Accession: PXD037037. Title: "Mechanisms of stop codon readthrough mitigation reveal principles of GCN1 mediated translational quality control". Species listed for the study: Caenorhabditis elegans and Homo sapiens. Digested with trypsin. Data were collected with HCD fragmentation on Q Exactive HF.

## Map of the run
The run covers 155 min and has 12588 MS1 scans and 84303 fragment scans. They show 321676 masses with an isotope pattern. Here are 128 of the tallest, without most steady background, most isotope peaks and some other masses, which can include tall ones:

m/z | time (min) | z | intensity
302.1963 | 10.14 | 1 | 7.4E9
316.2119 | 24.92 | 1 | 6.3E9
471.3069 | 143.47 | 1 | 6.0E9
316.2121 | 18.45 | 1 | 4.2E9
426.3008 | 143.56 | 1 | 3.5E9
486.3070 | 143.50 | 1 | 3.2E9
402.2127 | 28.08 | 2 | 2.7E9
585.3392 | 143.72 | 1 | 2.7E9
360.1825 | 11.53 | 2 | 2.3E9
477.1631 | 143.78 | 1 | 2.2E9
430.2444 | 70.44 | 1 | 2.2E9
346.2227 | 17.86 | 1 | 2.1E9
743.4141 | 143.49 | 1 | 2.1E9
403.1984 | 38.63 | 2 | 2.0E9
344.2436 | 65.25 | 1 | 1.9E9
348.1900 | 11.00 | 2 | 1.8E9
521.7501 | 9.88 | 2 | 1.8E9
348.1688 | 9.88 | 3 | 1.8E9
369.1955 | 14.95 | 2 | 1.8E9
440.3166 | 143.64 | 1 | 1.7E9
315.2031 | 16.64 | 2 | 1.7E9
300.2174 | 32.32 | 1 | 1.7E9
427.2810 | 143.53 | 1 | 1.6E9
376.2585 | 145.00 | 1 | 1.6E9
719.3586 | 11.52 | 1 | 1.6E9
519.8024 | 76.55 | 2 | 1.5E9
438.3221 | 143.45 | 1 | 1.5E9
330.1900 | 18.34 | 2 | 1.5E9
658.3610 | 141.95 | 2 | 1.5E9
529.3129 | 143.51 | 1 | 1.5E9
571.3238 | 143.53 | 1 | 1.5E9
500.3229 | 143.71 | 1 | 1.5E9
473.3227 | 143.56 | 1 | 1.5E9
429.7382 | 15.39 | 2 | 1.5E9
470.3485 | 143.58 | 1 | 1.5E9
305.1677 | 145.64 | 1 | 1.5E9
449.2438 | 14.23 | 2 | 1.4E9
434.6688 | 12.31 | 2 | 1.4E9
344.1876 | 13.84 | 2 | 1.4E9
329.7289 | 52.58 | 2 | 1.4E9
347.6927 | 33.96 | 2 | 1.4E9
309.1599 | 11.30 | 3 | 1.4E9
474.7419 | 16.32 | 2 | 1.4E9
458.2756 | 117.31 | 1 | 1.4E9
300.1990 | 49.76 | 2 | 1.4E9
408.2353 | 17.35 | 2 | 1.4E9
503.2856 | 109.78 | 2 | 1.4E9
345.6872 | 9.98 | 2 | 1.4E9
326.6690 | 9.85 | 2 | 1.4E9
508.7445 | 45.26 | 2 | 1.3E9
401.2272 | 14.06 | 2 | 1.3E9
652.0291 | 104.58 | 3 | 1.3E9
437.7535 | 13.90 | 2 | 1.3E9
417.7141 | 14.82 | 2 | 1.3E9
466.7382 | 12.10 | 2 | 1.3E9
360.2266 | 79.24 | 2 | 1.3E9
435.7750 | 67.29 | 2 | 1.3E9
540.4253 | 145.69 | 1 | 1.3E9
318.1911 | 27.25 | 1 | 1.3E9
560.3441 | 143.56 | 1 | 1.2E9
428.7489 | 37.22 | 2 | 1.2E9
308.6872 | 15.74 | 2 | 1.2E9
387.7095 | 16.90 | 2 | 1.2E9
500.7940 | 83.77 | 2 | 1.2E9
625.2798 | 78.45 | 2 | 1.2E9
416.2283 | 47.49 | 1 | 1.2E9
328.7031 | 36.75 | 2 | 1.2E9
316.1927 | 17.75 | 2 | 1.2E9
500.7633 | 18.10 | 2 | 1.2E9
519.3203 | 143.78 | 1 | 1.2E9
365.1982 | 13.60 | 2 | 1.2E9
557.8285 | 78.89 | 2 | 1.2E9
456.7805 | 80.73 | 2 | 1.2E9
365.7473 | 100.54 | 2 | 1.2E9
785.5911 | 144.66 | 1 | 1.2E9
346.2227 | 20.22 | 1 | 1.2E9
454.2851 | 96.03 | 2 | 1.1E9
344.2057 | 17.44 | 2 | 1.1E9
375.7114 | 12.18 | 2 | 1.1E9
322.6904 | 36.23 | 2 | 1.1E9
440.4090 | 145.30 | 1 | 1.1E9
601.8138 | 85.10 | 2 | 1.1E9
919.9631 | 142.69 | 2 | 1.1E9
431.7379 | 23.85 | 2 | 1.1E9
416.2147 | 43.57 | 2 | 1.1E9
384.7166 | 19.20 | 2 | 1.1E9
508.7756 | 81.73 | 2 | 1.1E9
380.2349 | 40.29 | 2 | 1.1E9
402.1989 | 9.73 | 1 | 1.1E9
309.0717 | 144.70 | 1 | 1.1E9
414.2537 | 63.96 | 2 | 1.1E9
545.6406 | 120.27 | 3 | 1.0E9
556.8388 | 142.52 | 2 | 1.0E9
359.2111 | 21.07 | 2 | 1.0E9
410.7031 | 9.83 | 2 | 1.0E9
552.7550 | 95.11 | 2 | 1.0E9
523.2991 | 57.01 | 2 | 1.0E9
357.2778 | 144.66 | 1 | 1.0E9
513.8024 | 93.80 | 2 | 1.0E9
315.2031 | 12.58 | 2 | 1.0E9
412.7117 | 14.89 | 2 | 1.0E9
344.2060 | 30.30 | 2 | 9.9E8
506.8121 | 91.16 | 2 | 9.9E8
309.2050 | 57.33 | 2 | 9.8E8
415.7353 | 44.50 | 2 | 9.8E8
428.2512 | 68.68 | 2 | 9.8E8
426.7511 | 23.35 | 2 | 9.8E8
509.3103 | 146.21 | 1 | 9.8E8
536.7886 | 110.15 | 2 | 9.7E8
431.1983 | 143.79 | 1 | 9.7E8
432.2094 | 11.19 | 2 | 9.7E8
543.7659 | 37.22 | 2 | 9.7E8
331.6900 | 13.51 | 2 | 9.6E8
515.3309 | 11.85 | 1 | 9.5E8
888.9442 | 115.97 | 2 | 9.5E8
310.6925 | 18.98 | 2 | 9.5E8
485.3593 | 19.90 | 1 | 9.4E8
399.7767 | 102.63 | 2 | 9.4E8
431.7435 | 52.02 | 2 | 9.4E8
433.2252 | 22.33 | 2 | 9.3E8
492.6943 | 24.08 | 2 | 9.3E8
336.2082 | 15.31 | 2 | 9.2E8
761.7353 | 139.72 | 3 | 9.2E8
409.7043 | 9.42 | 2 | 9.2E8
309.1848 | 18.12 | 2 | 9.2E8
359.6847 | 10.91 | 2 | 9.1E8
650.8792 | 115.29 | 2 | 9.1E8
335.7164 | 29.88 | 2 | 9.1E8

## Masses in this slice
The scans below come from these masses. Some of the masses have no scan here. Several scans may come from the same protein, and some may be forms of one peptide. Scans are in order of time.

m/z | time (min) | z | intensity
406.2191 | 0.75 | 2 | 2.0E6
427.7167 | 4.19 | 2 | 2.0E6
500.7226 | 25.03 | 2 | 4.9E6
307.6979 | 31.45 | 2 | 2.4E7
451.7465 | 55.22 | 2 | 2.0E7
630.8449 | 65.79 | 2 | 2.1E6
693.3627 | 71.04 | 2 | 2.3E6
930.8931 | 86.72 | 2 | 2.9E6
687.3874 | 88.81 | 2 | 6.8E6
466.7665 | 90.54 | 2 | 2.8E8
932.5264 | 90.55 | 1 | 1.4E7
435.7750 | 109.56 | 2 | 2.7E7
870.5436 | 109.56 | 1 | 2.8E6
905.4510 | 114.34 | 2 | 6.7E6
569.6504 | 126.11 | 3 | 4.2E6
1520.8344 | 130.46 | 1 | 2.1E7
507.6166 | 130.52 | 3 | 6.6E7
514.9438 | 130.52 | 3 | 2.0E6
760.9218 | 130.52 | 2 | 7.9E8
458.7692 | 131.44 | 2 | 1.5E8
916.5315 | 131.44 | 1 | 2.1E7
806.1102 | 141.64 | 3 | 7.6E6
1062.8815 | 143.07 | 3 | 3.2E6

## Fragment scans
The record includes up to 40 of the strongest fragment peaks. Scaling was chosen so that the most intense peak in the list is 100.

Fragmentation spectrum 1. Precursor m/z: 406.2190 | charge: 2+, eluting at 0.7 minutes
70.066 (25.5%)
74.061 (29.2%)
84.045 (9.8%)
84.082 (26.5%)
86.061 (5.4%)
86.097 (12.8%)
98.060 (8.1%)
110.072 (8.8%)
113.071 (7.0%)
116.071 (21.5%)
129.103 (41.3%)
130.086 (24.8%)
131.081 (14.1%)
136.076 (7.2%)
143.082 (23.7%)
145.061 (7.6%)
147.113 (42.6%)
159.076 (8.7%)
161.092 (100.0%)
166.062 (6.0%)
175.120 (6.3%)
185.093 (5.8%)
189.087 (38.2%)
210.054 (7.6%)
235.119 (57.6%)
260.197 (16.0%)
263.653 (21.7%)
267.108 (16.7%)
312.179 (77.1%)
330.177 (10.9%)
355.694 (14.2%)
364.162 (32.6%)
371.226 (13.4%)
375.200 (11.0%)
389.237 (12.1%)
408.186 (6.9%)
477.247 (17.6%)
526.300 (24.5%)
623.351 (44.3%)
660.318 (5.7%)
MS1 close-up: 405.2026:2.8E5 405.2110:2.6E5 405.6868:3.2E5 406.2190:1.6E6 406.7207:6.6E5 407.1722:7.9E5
Sequence: TSPHEIK
Conf.: near certain
Protein: MaoC-like domain-containing protein (maoc-1, Q19058)
Peaks accounted for: 147.113 y(1) +K, 260.197 y(2) +I, 389.237 y(3) +E, 526.300 y(4) +H, 263.653 y(4) 2+, 623.351 y(5) +P, 312.179 y(5) 2+, 355.694 y(6) 2+ +S, 189.087 b(2) +TS, 129.103 y(1)-H2O, 130.086 y(1)-NH3, 371.226 y(3)-H2O, 74.061 a(1), 161.092 a(2), 185.093 int SP, 235.119 int PH, 267.108 int HE, 364.162 int PHE, 477.247 int PHEI, 70.066 Imm-P, 84.045 Imm-E-H2O, 84.082 Imm-K-NH3, 86.097 Imm-L/I, 110.072 Imm-H

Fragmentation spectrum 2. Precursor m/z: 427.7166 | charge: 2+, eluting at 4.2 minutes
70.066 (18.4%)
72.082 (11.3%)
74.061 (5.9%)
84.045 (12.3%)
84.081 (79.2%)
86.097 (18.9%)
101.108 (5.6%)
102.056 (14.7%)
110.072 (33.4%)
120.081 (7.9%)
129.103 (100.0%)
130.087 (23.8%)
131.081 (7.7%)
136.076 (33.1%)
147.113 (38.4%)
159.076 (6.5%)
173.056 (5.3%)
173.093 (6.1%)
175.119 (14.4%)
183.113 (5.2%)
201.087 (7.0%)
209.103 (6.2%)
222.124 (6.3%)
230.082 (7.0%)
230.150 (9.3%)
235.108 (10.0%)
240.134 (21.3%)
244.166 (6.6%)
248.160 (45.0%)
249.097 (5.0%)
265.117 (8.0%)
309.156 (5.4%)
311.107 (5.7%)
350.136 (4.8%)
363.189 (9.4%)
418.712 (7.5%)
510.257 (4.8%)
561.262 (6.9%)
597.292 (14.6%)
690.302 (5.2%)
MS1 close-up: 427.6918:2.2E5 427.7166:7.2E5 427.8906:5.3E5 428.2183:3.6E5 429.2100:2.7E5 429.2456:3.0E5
Sequence: EKSFDTK
Conf.: near certain
Protein: ADP/ATP translocase (ant-1.1, O45865)
Peaks accounted for: 147.113 y(1) +K, 248.160 y(2) +T, 363.189 y(3) +D, 510.257 y(4) +F, 597.292 y(5) +S, 129.103 y(1)-H2O, 130.087 y(1)-NH3, 240.134 b(2)-H2O, 690.302 b(6)-H2O, 102.056 a(1), 230.150 a(2), 418.712 prec-H2O 2+, 350.136 int SFD, 74.061 Imm-T, 84.045 Imm-E-H2O, 84.081 Imm-K-NH3, 101.108 Imm-K, 120.081 Imm-F

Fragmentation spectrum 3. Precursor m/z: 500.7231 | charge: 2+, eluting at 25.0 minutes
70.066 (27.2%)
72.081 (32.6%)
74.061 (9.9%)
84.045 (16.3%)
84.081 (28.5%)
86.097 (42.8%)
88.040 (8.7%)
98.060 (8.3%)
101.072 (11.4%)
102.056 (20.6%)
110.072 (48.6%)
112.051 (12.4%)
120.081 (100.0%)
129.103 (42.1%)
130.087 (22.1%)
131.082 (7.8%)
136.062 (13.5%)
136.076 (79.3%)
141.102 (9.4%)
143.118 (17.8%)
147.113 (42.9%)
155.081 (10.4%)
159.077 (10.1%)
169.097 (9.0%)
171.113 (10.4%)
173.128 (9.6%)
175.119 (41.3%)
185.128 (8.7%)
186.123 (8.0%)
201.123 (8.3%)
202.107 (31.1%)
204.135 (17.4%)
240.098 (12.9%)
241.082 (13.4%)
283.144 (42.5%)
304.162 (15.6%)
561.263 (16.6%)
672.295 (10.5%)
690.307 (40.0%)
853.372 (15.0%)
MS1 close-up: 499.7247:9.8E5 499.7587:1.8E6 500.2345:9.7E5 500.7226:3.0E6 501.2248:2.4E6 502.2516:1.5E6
Sequence: FYEQEER
Conf.: very likely
Protein: Phospholipid/glycerol acyltransferase domain-containing protein (acl-8, O16526)
Peaks accounted for: 175.119 y(1) +R, 304.162 y(2) +E, 561.263 y(4) +QE, 690.307 y(5) +E, 853.372 y(6) +Y, 672.295 y(5)-H2O, 283.144 a(2), 84.045 Imm-E-H2O, 101.072 Imm-Q, 102.056 Imm-E, 120.081 Imm-F, 136.076 Imm-Y

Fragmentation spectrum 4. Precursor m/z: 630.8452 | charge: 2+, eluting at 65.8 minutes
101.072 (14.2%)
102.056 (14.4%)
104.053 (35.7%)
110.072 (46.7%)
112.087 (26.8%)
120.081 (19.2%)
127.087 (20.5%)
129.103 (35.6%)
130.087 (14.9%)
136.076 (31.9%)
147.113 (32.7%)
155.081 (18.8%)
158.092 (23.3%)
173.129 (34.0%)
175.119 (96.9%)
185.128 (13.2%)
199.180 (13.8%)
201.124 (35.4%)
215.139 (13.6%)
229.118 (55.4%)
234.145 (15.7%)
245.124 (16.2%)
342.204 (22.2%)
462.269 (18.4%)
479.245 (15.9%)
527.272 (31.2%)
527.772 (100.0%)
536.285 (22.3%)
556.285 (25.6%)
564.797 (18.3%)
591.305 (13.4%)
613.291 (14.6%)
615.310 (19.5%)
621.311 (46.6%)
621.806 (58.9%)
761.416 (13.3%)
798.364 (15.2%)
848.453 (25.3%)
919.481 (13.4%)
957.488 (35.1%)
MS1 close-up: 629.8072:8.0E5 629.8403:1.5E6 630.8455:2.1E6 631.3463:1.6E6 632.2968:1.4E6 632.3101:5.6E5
Sequence: IDLASGGTAAAVSK
Conf.: very likely
Protein: ADP/ATP translocase (ant-1.1, O45865)
Peaks accounted for: 147.113 y(1) +K, 234.145 y(2) +S, 761.416 y(9), 848.453 y(10) +S, 919.481 y(11) +A, 229.118 b(2) +ID, 342.204 b(3) +L, 129.103 y(1)-H2O, 130.087 y(1)-NH3, 201.124 a(2)

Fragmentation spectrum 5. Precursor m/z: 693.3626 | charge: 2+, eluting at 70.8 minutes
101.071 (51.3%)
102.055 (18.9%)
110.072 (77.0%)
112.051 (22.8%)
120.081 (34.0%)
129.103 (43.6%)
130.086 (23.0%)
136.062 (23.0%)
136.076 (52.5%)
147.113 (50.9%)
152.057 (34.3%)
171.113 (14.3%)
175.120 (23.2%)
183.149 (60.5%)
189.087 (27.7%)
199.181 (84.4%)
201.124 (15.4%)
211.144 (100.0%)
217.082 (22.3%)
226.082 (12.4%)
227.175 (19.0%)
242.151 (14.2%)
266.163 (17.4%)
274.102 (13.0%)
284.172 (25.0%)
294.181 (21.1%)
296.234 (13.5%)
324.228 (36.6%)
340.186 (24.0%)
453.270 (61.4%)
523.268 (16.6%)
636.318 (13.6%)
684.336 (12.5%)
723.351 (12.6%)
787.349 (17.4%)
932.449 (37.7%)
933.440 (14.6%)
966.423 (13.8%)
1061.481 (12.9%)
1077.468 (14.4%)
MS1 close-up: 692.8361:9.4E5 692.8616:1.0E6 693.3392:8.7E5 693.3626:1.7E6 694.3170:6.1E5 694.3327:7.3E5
Sequence: IIKNEGM(ox)SAMFK selected as M+1
Conf.: long shot
Competing matches: IIKNEGMSAM(ox)FK selected as M+1, long shot
The doubt is over which residue is modified.
Protein: a variant or close relative of ADP/ATP translocase (ant-1.1, O45865), if the peptide is right
Peaks accounted for (best match): 147.113 y(1) +K, 294.181 y(2) +F, 787.349 y(7), 227.175 b(2) +II, 129.103 y(1)-H2O, 130.086 y(1)-NH3, 723.351 y(7)-CH4SO, 199.181 a(2), 684.336 prec-NH3 2+, 102.055 Imm-E, 120.081 Imm-F

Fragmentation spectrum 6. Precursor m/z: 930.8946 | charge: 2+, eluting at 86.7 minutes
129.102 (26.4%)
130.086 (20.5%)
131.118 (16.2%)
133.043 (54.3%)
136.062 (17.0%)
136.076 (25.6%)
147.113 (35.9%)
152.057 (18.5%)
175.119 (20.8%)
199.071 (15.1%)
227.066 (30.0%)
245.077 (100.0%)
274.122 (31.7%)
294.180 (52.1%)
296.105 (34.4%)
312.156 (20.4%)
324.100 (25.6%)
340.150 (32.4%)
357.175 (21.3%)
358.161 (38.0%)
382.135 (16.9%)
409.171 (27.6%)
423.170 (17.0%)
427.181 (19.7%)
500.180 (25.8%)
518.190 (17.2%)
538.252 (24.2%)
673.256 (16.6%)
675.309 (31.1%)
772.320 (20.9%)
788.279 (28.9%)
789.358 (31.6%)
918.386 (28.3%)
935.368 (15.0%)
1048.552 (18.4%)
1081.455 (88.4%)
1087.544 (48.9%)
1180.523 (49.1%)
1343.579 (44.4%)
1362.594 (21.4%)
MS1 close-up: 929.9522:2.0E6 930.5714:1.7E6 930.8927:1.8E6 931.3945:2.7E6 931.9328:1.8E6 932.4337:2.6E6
Sequence: EDLC(cam)YVYENHEDFK
Conf.: near certain
Protein: MaoC-like domain-containing protein (maoc-1, Q19058)
Peaks accounted for: 147.113 y(1) +K, 294.180 y(2) +F, 538.252 y(4) +ED, 675.309 y(5) +H, 789.358 y(6) +N, 918.386 y(7) +E, 1081.455 y(8) +Y, 1180.523 y(9) +V, 1343.579 y(10) +Y, 245.077 b(2) +ED, 358.161 b(3) +L, 518.190 b(4) +C(cam), 129.102 y(1)-H2O, 130.086 y(1)-NH3, 772.320 y(6)-NH3, 227.066 b(2)-H2O, 340.150 b(3)-H2O, 500.180 b(4)-H2O, 274.122 int LC(cam), 296.105 int C(cam)Y-CO, 324.100 int C(cam)Y, 382.135 int HED, 423.170 int C(cam)YV, 133.043 Imm-C(cam), 136.076 Imm-Y

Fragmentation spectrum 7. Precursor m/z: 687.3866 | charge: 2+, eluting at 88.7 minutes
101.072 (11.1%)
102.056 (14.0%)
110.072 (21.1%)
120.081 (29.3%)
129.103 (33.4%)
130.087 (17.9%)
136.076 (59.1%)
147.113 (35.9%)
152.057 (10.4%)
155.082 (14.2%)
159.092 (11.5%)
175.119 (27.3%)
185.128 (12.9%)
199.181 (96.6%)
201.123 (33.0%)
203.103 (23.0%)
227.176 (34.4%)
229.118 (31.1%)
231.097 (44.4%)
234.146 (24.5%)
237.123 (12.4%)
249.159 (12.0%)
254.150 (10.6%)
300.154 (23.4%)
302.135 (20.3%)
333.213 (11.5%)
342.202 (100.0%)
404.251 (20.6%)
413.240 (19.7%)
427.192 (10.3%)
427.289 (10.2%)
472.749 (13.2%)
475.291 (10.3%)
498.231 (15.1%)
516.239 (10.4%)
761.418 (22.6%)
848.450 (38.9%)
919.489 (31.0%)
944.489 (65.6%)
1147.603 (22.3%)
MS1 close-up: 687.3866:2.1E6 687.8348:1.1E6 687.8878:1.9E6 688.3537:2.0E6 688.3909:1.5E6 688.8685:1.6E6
Relative to scan 4, this peptide measures about 113.08 Da heavier. Shared peaks include that scan's y(1), y(2), y(9), y(10) and y(11). Moved by the same mass: scan 4's b(2) to 342.202 (b(3) here).
Sequence: LIDLASGGTAAAVSK
Conf.: near certain
Protein: ADP/ATP translocase (ant-1.1, O45865)
Peaks accounted for: 147.113 y(1) +K, 234.146 y(2) +S, 333.213 y(3) +V, 404.251 y(4) +A, 475.291 y(5) +A, 761.418 y(9), 848.450 y(10) +S, 919.489 y(11) +A, 1147.603 y(13) +DL, 227.176 b(2) +LI, 342.202 b(3) +D, 129.103 y(1)-H2O, 130.087 y(1)-NH3, 199.181 a(2), 185.128 int LA, 201.123 int ID-CO, 229.118 int ID, 300.154 int DLA, 413.240 int IDLA

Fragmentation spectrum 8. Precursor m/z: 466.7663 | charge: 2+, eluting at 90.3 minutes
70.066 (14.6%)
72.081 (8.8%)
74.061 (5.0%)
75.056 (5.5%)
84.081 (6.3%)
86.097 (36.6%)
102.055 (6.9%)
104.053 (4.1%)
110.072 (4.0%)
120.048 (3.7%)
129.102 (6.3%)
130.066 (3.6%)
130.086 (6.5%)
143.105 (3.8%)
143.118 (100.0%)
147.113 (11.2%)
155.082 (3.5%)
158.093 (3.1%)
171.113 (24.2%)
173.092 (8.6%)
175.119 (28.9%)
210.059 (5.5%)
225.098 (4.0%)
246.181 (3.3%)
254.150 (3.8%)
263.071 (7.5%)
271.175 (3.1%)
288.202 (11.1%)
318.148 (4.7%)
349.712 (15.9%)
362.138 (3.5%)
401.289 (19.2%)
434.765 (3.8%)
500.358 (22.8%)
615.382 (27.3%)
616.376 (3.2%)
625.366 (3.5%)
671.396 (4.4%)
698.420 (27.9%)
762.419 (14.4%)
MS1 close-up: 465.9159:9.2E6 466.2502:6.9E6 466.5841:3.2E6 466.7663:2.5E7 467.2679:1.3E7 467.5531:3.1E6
Sequence: GIM(ox)DVLIR
Conf.: near certain
Protein: ADP/ATP translocase (ant-1.1, O45865)
Peaks accounted for: 175.119 y(1) +R, 288.202 y(2) +I, 401.289 y(3) +L, 500.358 y(4) +V, 615.382 y(5) +D, 762.419 y(6) +M(ox), 171.113 b(2) +GI, 318.148 b(3) +M(ox), 158.093 y(1)-NH3, 271.175 y(2)-NH3, 698.420 y(6)-CH4SO, 254.150 b(3)-CH4SO, 143.118 a(2), 434.765 prec-CH4SO 2+, 263.071 int M(ox)D, 362.138 int M(ox)DV, 72.081 Imm-V, 86.097 Imm-L/I, 104.053 Imm-M

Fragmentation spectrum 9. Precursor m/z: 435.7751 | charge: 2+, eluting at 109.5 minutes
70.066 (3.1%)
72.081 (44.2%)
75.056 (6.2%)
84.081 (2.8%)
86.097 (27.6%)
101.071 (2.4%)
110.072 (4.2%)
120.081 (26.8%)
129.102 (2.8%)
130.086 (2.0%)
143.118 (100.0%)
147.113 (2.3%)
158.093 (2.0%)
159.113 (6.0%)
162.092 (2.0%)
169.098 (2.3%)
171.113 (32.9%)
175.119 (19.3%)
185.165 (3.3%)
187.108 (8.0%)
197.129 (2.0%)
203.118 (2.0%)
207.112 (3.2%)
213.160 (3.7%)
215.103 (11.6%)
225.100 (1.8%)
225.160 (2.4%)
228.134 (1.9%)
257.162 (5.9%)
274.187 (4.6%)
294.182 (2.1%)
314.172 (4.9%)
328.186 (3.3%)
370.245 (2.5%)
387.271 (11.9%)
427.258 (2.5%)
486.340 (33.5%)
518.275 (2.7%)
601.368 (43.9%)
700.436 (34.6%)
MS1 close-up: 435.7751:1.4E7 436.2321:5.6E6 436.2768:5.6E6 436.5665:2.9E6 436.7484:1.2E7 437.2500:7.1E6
Sequence: GIVDVLVR
Conf.: near certain
Protein: a variant or close relative of ADP/ATP translocase (ant-1.1, O45865)
Peaks accounted for: 175.119 y(1) +R, 274.187 y(2) +V, 387.271 y(3) +L, 486.340 y(4) +V, 601.368 y(5) +D, 700.436 y(6) +V, 171.113 b(2) +GI, 158.093 y(1)-NH3, 257.162 y(2)-NH3, 370.245 y(3)-NH3, 143.118 a(2), 427.258 prec-NH3 2+, 185.165 int IV-CO, 187.108 int VD-CO, 213.160 int IV, 215.103 int VD, 314.172 int VDV, 328.186 int IVD, 72.081 Imm-V, 86.097 Imm-L/I

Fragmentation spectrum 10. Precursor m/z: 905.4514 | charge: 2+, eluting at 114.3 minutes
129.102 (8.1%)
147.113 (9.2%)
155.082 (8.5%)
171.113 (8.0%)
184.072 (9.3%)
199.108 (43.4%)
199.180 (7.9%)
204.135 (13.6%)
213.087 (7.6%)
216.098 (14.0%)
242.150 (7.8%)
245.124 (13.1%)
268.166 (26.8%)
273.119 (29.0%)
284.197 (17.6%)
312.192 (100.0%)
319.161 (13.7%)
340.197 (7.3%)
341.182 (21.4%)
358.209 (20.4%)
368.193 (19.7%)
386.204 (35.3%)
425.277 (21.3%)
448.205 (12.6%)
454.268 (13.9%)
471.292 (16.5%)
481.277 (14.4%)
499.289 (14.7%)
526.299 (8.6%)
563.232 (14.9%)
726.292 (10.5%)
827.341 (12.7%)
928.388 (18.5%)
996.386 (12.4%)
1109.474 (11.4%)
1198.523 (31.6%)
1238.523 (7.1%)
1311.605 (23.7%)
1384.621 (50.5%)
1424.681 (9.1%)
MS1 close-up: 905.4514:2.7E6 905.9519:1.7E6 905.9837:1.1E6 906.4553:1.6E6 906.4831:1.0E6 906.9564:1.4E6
Sequence: GSGALILGNVTTYDEN(deam)GK
Conf.: near certain
Protein: MaoC-like domain-containing protein (maoc-1, Q19058)
Peaks accounted for: 147.113 y(1) +K, 204.135 y(2) +G, 319.161 y(3) +N(deam), 448.205 y(4) +E, 563.232 y(5) +D, 726.292 y(6) +Y, 827.341 y(7) +T, 928.388 y(8) +T, 1198.523 y(11) +GNV, 1311.605 y(12) +L, 1424.681 y(13) +I, 273.119 b(4), 386.204 b(5) +L, 499.289 b(6) +I, 129.102 y(1)-H2O, 184.072 b(3)-H2O, 368.193 b(5)-H2O, 481.277 b(6)-H2O, 245.124 a(4), 358.209 a(5), 471.292 a(6), 216.098 int SGA, 242.150 int GAL, 284.197 int ILG

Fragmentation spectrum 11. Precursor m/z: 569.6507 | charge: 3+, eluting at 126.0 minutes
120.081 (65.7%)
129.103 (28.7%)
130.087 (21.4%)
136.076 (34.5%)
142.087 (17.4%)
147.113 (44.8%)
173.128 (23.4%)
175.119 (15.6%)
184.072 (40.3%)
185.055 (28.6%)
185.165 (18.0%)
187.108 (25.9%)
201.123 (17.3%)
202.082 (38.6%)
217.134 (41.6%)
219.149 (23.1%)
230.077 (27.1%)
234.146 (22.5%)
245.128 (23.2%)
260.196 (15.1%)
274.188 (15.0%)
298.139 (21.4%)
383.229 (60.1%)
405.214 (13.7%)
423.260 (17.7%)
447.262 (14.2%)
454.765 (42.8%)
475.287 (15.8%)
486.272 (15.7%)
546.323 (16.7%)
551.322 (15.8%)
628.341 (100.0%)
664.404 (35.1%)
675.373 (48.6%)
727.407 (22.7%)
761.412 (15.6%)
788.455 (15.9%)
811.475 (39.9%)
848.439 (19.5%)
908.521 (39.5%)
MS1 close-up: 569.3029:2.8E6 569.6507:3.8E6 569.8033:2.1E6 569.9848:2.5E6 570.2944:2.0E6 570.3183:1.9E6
Against scan 7, the neutral mass is about 333.17 Da heavier. The peaks in common include scan 7's y(1), y(2), y(5), y(9) and y(10). Moved by the same mass: that scan's b(3) to 675.373 (b(5) here).
Sequence: K(cm)FLIDLASGGTAAAVSK
Conf.: likely
Protein: ADP/ATP translocase (ant-1.1, O45865), if the peptide is right
Peaks accounted for: 147.113 y(1) +K, 234.146 y(2) +S, 475.287 y(5) +AAV, 546.323 y(6) +A, 761.412 y(9) +GGT, 848.439 y(10) +S, 447.262 b(3) +K(cm)FL, 675.373 b(5) +ID, 788.455 b(6) +L, 129.103 y(1)-H2O, 130.087 y(1)-NH3, 184.072 int SGG-H2O, 202.082 int SGG, 120.081 Imm-F

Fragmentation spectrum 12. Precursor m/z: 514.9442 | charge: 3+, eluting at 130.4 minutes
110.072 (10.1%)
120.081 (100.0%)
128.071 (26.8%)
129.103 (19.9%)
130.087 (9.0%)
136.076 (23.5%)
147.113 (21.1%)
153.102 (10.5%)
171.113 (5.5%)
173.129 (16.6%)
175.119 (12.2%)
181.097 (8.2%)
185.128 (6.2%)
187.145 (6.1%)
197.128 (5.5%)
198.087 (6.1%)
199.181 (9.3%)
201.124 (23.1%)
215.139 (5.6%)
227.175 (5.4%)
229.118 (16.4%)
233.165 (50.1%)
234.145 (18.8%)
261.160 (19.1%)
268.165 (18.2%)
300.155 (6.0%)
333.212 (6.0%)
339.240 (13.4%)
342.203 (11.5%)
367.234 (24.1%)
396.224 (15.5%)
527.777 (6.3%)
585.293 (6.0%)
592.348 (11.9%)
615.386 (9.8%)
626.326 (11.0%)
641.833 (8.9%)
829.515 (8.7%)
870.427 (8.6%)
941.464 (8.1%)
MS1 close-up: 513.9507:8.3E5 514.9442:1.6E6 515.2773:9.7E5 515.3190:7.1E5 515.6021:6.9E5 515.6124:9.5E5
Sequence: unassigned

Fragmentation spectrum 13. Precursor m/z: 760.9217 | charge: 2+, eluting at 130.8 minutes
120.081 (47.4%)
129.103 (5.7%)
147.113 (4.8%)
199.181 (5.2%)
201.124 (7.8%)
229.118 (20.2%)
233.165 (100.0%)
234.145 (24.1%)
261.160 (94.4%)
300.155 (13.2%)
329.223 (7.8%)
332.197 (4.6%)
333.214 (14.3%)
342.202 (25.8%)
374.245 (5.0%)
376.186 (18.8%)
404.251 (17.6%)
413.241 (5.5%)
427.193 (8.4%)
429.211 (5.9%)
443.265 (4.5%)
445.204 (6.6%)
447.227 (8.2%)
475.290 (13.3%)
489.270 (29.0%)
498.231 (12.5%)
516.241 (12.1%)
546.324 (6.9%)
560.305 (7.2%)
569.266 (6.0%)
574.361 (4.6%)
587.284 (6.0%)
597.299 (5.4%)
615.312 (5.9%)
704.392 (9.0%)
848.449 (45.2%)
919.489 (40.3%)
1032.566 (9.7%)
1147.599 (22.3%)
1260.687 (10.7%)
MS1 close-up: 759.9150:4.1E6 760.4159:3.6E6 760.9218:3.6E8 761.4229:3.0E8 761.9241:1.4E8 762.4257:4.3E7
Compared with scan 7, the neutral mass is about 147.07 Da heavier. Shared peaks include that scan's y(1), y(2), y(3), y(4), y(5), y(10), y(11) and y(13). Moved by the same mass: that scan's b(2) to 374.245 (b(3) here), b(3) to 489.270 (b(4) here).
Sequence: FLIDLASGGTAAAVSK
Conf.: near certain
Protein: ADP/ATP translocase (ant-1.1, O45865)
Peaks accounted for: 147.113 y(1) +K, 234.145 y(2) +S, 333.214 y(3) +V, 404.251 y(4) +A, 475.290 y(5) +A, 546.324 y(6) +A, 704.392 y(8) +GT, 848.449 y(10) +SG, 919.489 y(11) +A, 1032.566 y(12) +L, 1147.599 y(13) +D, 1260.687 y(14) +I, 261.160 b(2) +FL, 374.245 b(3) +I, 489.270 b(4) +D, 129.103 y(1)-H2O, 233.165 a(2), 201.124 int ID-CO, 229.118 int ID, 300.155 int DLA, 342.202 int LID, 413.241 int IDLA, 120.081 Imm-F

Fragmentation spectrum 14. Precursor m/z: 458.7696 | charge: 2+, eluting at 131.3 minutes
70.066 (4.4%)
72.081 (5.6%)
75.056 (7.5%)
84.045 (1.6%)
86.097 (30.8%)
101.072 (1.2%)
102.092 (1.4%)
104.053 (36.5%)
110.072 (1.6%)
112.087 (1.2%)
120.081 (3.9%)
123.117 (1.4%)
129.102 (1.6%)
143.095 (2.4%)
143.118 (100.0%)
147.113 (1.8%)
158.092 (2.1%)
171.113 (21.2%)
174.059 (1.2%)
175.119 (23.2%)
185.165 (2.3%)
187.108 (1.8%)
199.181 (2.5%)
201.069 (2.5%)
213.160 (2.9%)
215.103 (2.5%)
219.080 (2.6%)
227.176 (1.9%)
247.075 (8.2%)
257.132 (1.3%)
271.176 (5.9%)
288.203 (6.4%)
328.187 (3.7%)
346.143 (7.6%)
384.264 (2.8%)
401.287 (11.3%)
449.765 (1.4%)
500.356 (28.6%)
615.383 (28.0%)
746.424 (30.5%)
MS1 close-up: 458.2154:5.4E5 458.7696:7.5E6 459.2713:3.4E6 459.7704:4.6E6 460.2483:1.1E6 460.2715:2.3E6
Compared with scan 8, the neutral mass is about 15.99 Da lighter. Recurring here: that scan's b(2), y(1), y(2), y(3), y(4) and y(5). Moved by the same mass: scan 8's y(6) to 746.424.
Sequence: GIMDVLIR
Conf.: near certain
Protein: ADP/ATP translocase (ant-1.1, O45865)
Peaks accounted for: 175.119 y(1) +R, 288.203 y(2) +I, 401.287 y(3) +L, 500.356 y(4) +V, 615.383 y(5) +D, 746.424 y(6) +M, 171.113 b(2) +GI, 158.092 y(1)-NH3, 271.176 y(2)-NH3, 384.264 y(3)-NH3, 143.118 a(2), 449.765 prec-H2O 2+, 185.165 int VL-CO, 187.108 int DV-CO, 199.181 int LI-CO, 213.160 int VL, 215.103 int DV, 219.080 int MD-CO, 227.176 int LI, 247.075 int MD, 328.187 int DVL, 346.143 int MDV, 72.081 Imm-V, 86.097 Imm-L/I, 104.053 Imm-M, 112.087 Imm-R-NH3

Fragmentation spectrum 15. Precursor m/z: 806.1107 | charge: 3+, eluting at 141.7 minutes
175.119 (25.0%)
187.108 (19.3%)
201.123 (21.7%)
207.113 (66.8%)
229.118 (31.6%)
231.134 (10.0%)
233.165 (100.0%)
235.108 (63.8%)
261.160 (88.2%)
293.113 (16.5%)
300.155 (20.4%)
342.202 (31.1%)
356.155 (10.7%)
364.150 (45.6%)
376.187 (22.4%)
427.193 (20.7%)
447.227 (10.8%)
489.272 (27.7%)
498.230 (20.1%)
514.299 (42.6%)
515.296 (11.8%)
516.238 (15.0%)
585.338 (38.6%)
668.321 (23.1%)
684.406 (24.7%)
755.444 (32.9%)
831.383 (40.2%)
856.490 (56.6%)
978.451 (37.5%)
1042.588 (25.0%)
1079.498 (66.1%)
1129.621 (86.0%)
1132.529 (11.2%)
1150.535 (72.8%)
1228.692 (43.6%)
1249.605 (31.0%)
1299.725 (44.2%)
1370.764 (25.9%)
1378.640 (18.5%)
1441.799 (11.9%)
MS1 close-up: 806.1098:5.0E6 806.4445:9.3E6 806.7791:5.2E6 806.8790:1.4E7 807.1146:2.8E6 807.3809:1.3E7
Relative to scan 13, this peptide measures about 895.48 Da heavier. The peaks in common include scan 13's b(2) and b(4). Moved by the same mass: scan 13's y(1) to 1042.588 (y(9) here), y(2) to 1129.621 (y(10) here), y(3) to 1228.692 (y(11) here), y(4) to 1299.725 (y(12) here), y(5) to 1370.764 (y(13) here).
Sequence: FLIDLASGGTAAAVSK(cm)TAVAPIER
Conf.: likely
Protein: ADP/ATP translocase (ant-1.1, O45865), if the peptide is right
Peaks accounted for: 175.119 y(1) +R, 514.299 y(4) +PIE, 585.338 y(5) +A, 684.406 y(6) +V, 755.444 y(7) +A, 856.490 y(8) +T, 1042.588 y(9) +K(cm), 1129.621 y(10) +S, 1228.692 y(11) +V, 1299.725 y(12) +A, 1370.764 y(13) +A, 1441.799 y(14) +A, 261.160 b(2) +FL, 489.272 b(4) +ID, 233.165 a(2), 187.108 int VS, 201.123 int ID-CO, 229.118 int ID, 300.155 int DLA, 342.202 int LID

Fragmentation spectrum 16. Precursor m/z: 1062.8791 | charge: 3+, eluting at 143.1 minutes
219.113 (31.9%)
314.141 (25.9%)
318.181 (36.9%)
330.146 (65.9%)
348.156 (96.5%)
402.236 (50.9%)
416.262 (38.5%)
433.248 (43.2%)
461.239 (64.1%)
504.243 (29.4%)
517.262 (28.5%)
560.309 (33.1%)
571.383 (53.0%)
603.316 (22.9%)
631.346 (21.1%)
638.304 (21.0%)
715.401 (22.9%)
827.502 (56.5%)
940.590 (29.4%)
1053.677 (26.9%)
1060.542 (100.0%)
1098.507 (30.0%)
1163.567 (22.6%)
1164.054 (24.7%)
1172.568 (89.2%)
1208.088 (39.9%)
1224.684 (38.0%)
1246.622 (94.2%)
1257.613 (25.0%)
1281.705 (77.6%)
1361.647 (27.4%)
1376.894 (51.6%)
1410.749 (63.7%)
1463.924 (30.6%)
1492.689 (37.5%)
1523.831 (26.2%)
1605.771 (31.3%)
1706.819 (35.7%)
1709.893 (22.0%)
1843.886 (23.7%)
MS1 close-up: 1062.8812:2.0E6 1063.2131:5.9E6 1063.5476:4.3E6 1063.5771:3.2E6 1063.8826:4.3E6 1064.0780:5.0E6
Sequence: VLPSYIVAPGFQAHTLMDWPGVEFDLQR
Conf.: very likely
Protein: MaoC-like domain-containing protein (maoc-1, Q19058)
Peaks accounted for: 416.262 y(3) +LQR, 1060.542 y(9), 1246.622 y(10) +W, 1361.647 y(11) +D, 1492.689 y(12) +M, 1605.771 y(13) +L, 1706.819 y(14) +T, 1843.886 y(15) +H, 1172.568 y(20) 2+, 1208.088 y(21) 2+ +A, 1257.613 y(22) 2+ +V, 560.309 b(5), 1163.567 y(20)-H2O 2+, 1164.054 y(20)-NH3 2+, 330.146 int PSY-H2O, 348.156 int PSY, 461.239 int LPSY, 504.243 int FDLQ, 631.346 int PSYIVA, 638.304 int PGFQAH

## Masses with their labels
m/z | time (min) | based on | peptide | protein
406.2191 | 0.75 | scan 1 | TSPHEIK | maoc-1
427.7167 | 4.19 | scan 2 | EKSFDTK | ant-1.1
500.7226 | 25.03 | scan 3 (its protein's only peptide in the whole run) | FYEQEER | acl-8 (rests on one peptide)
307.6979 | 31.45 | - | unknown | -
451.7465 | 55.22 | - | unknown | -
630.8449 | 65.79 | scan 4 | IDLASGGTAAAVSK | ant-1.1
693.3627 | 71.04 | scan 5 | IIKNEGM(ox)SAMFK selected as M+1 (only a guess) | a variant or close relative of ant-1.1, if the peptide is right
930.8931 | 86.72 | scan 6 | EDLC(cam)YVYENHEDFK | maoc-1
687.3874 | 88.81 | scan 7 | LIDLASGGTAAAVSK | ant-1.1
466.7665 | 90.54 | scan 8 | GIM(ox)DVLIR | ant-1.1
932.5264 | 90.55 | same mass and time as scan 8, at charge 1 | GIM(ox)DVLIR | ant-1.1
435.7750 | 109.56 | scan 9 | GIVDVLVR | a variant or close relative of ant-1.1
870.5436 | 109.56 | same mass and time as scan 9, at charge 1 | GIVDVLVR | a variant or close relative of ant-1.1
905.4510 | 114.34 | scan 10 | GSGALILGNVTTYDEN(deam)GK | maoc-1
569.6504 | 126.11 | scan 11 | K(cm)FLIDLASGGTAAAVSK (uncertain) | ant-1.1, if the peptide is right
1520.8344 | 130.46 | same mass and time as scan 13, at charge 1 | FLIDLASGGTAAAVSK | ant-1.1
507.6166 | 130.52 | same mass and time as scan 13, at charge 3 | FLIDLASGGTAAAVSK | ant-1.1
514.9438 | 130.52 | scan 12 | unknown | -
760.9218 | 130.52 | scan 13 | FLIDLASGGTAAAVSK | ant-1.1
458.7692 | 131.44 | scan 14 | GIMDVLIR | ant-1.1
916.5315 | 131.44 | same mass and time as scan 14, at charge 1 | GIMDVLIR | ant-1.1
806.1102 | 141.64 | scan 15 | FLIDLASGGTAAAVSK(cm)TAVAPIER (uncertain) | ant-1.1, if the peptide is right
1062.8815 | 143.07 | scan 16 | VLPSYIVAPGFQAHTLMDWPGVEFDLQR | maoc-1

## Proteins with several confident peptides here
- Scans 1, 6, 10 and 16: 4 peptides of MaoC-like domain-containing protein (maoc-1, Q19058). These scans cover residues 36-77, 110-127 and 149-155 of its 298 residues.
- Scans 2, 4, 7, 8, 9, 13 and 14: 6 peptides of ADP/ATP translocase (ant-1.1, O45865) or of its close relatives. Scans 5, 11 and 15 may belong here too.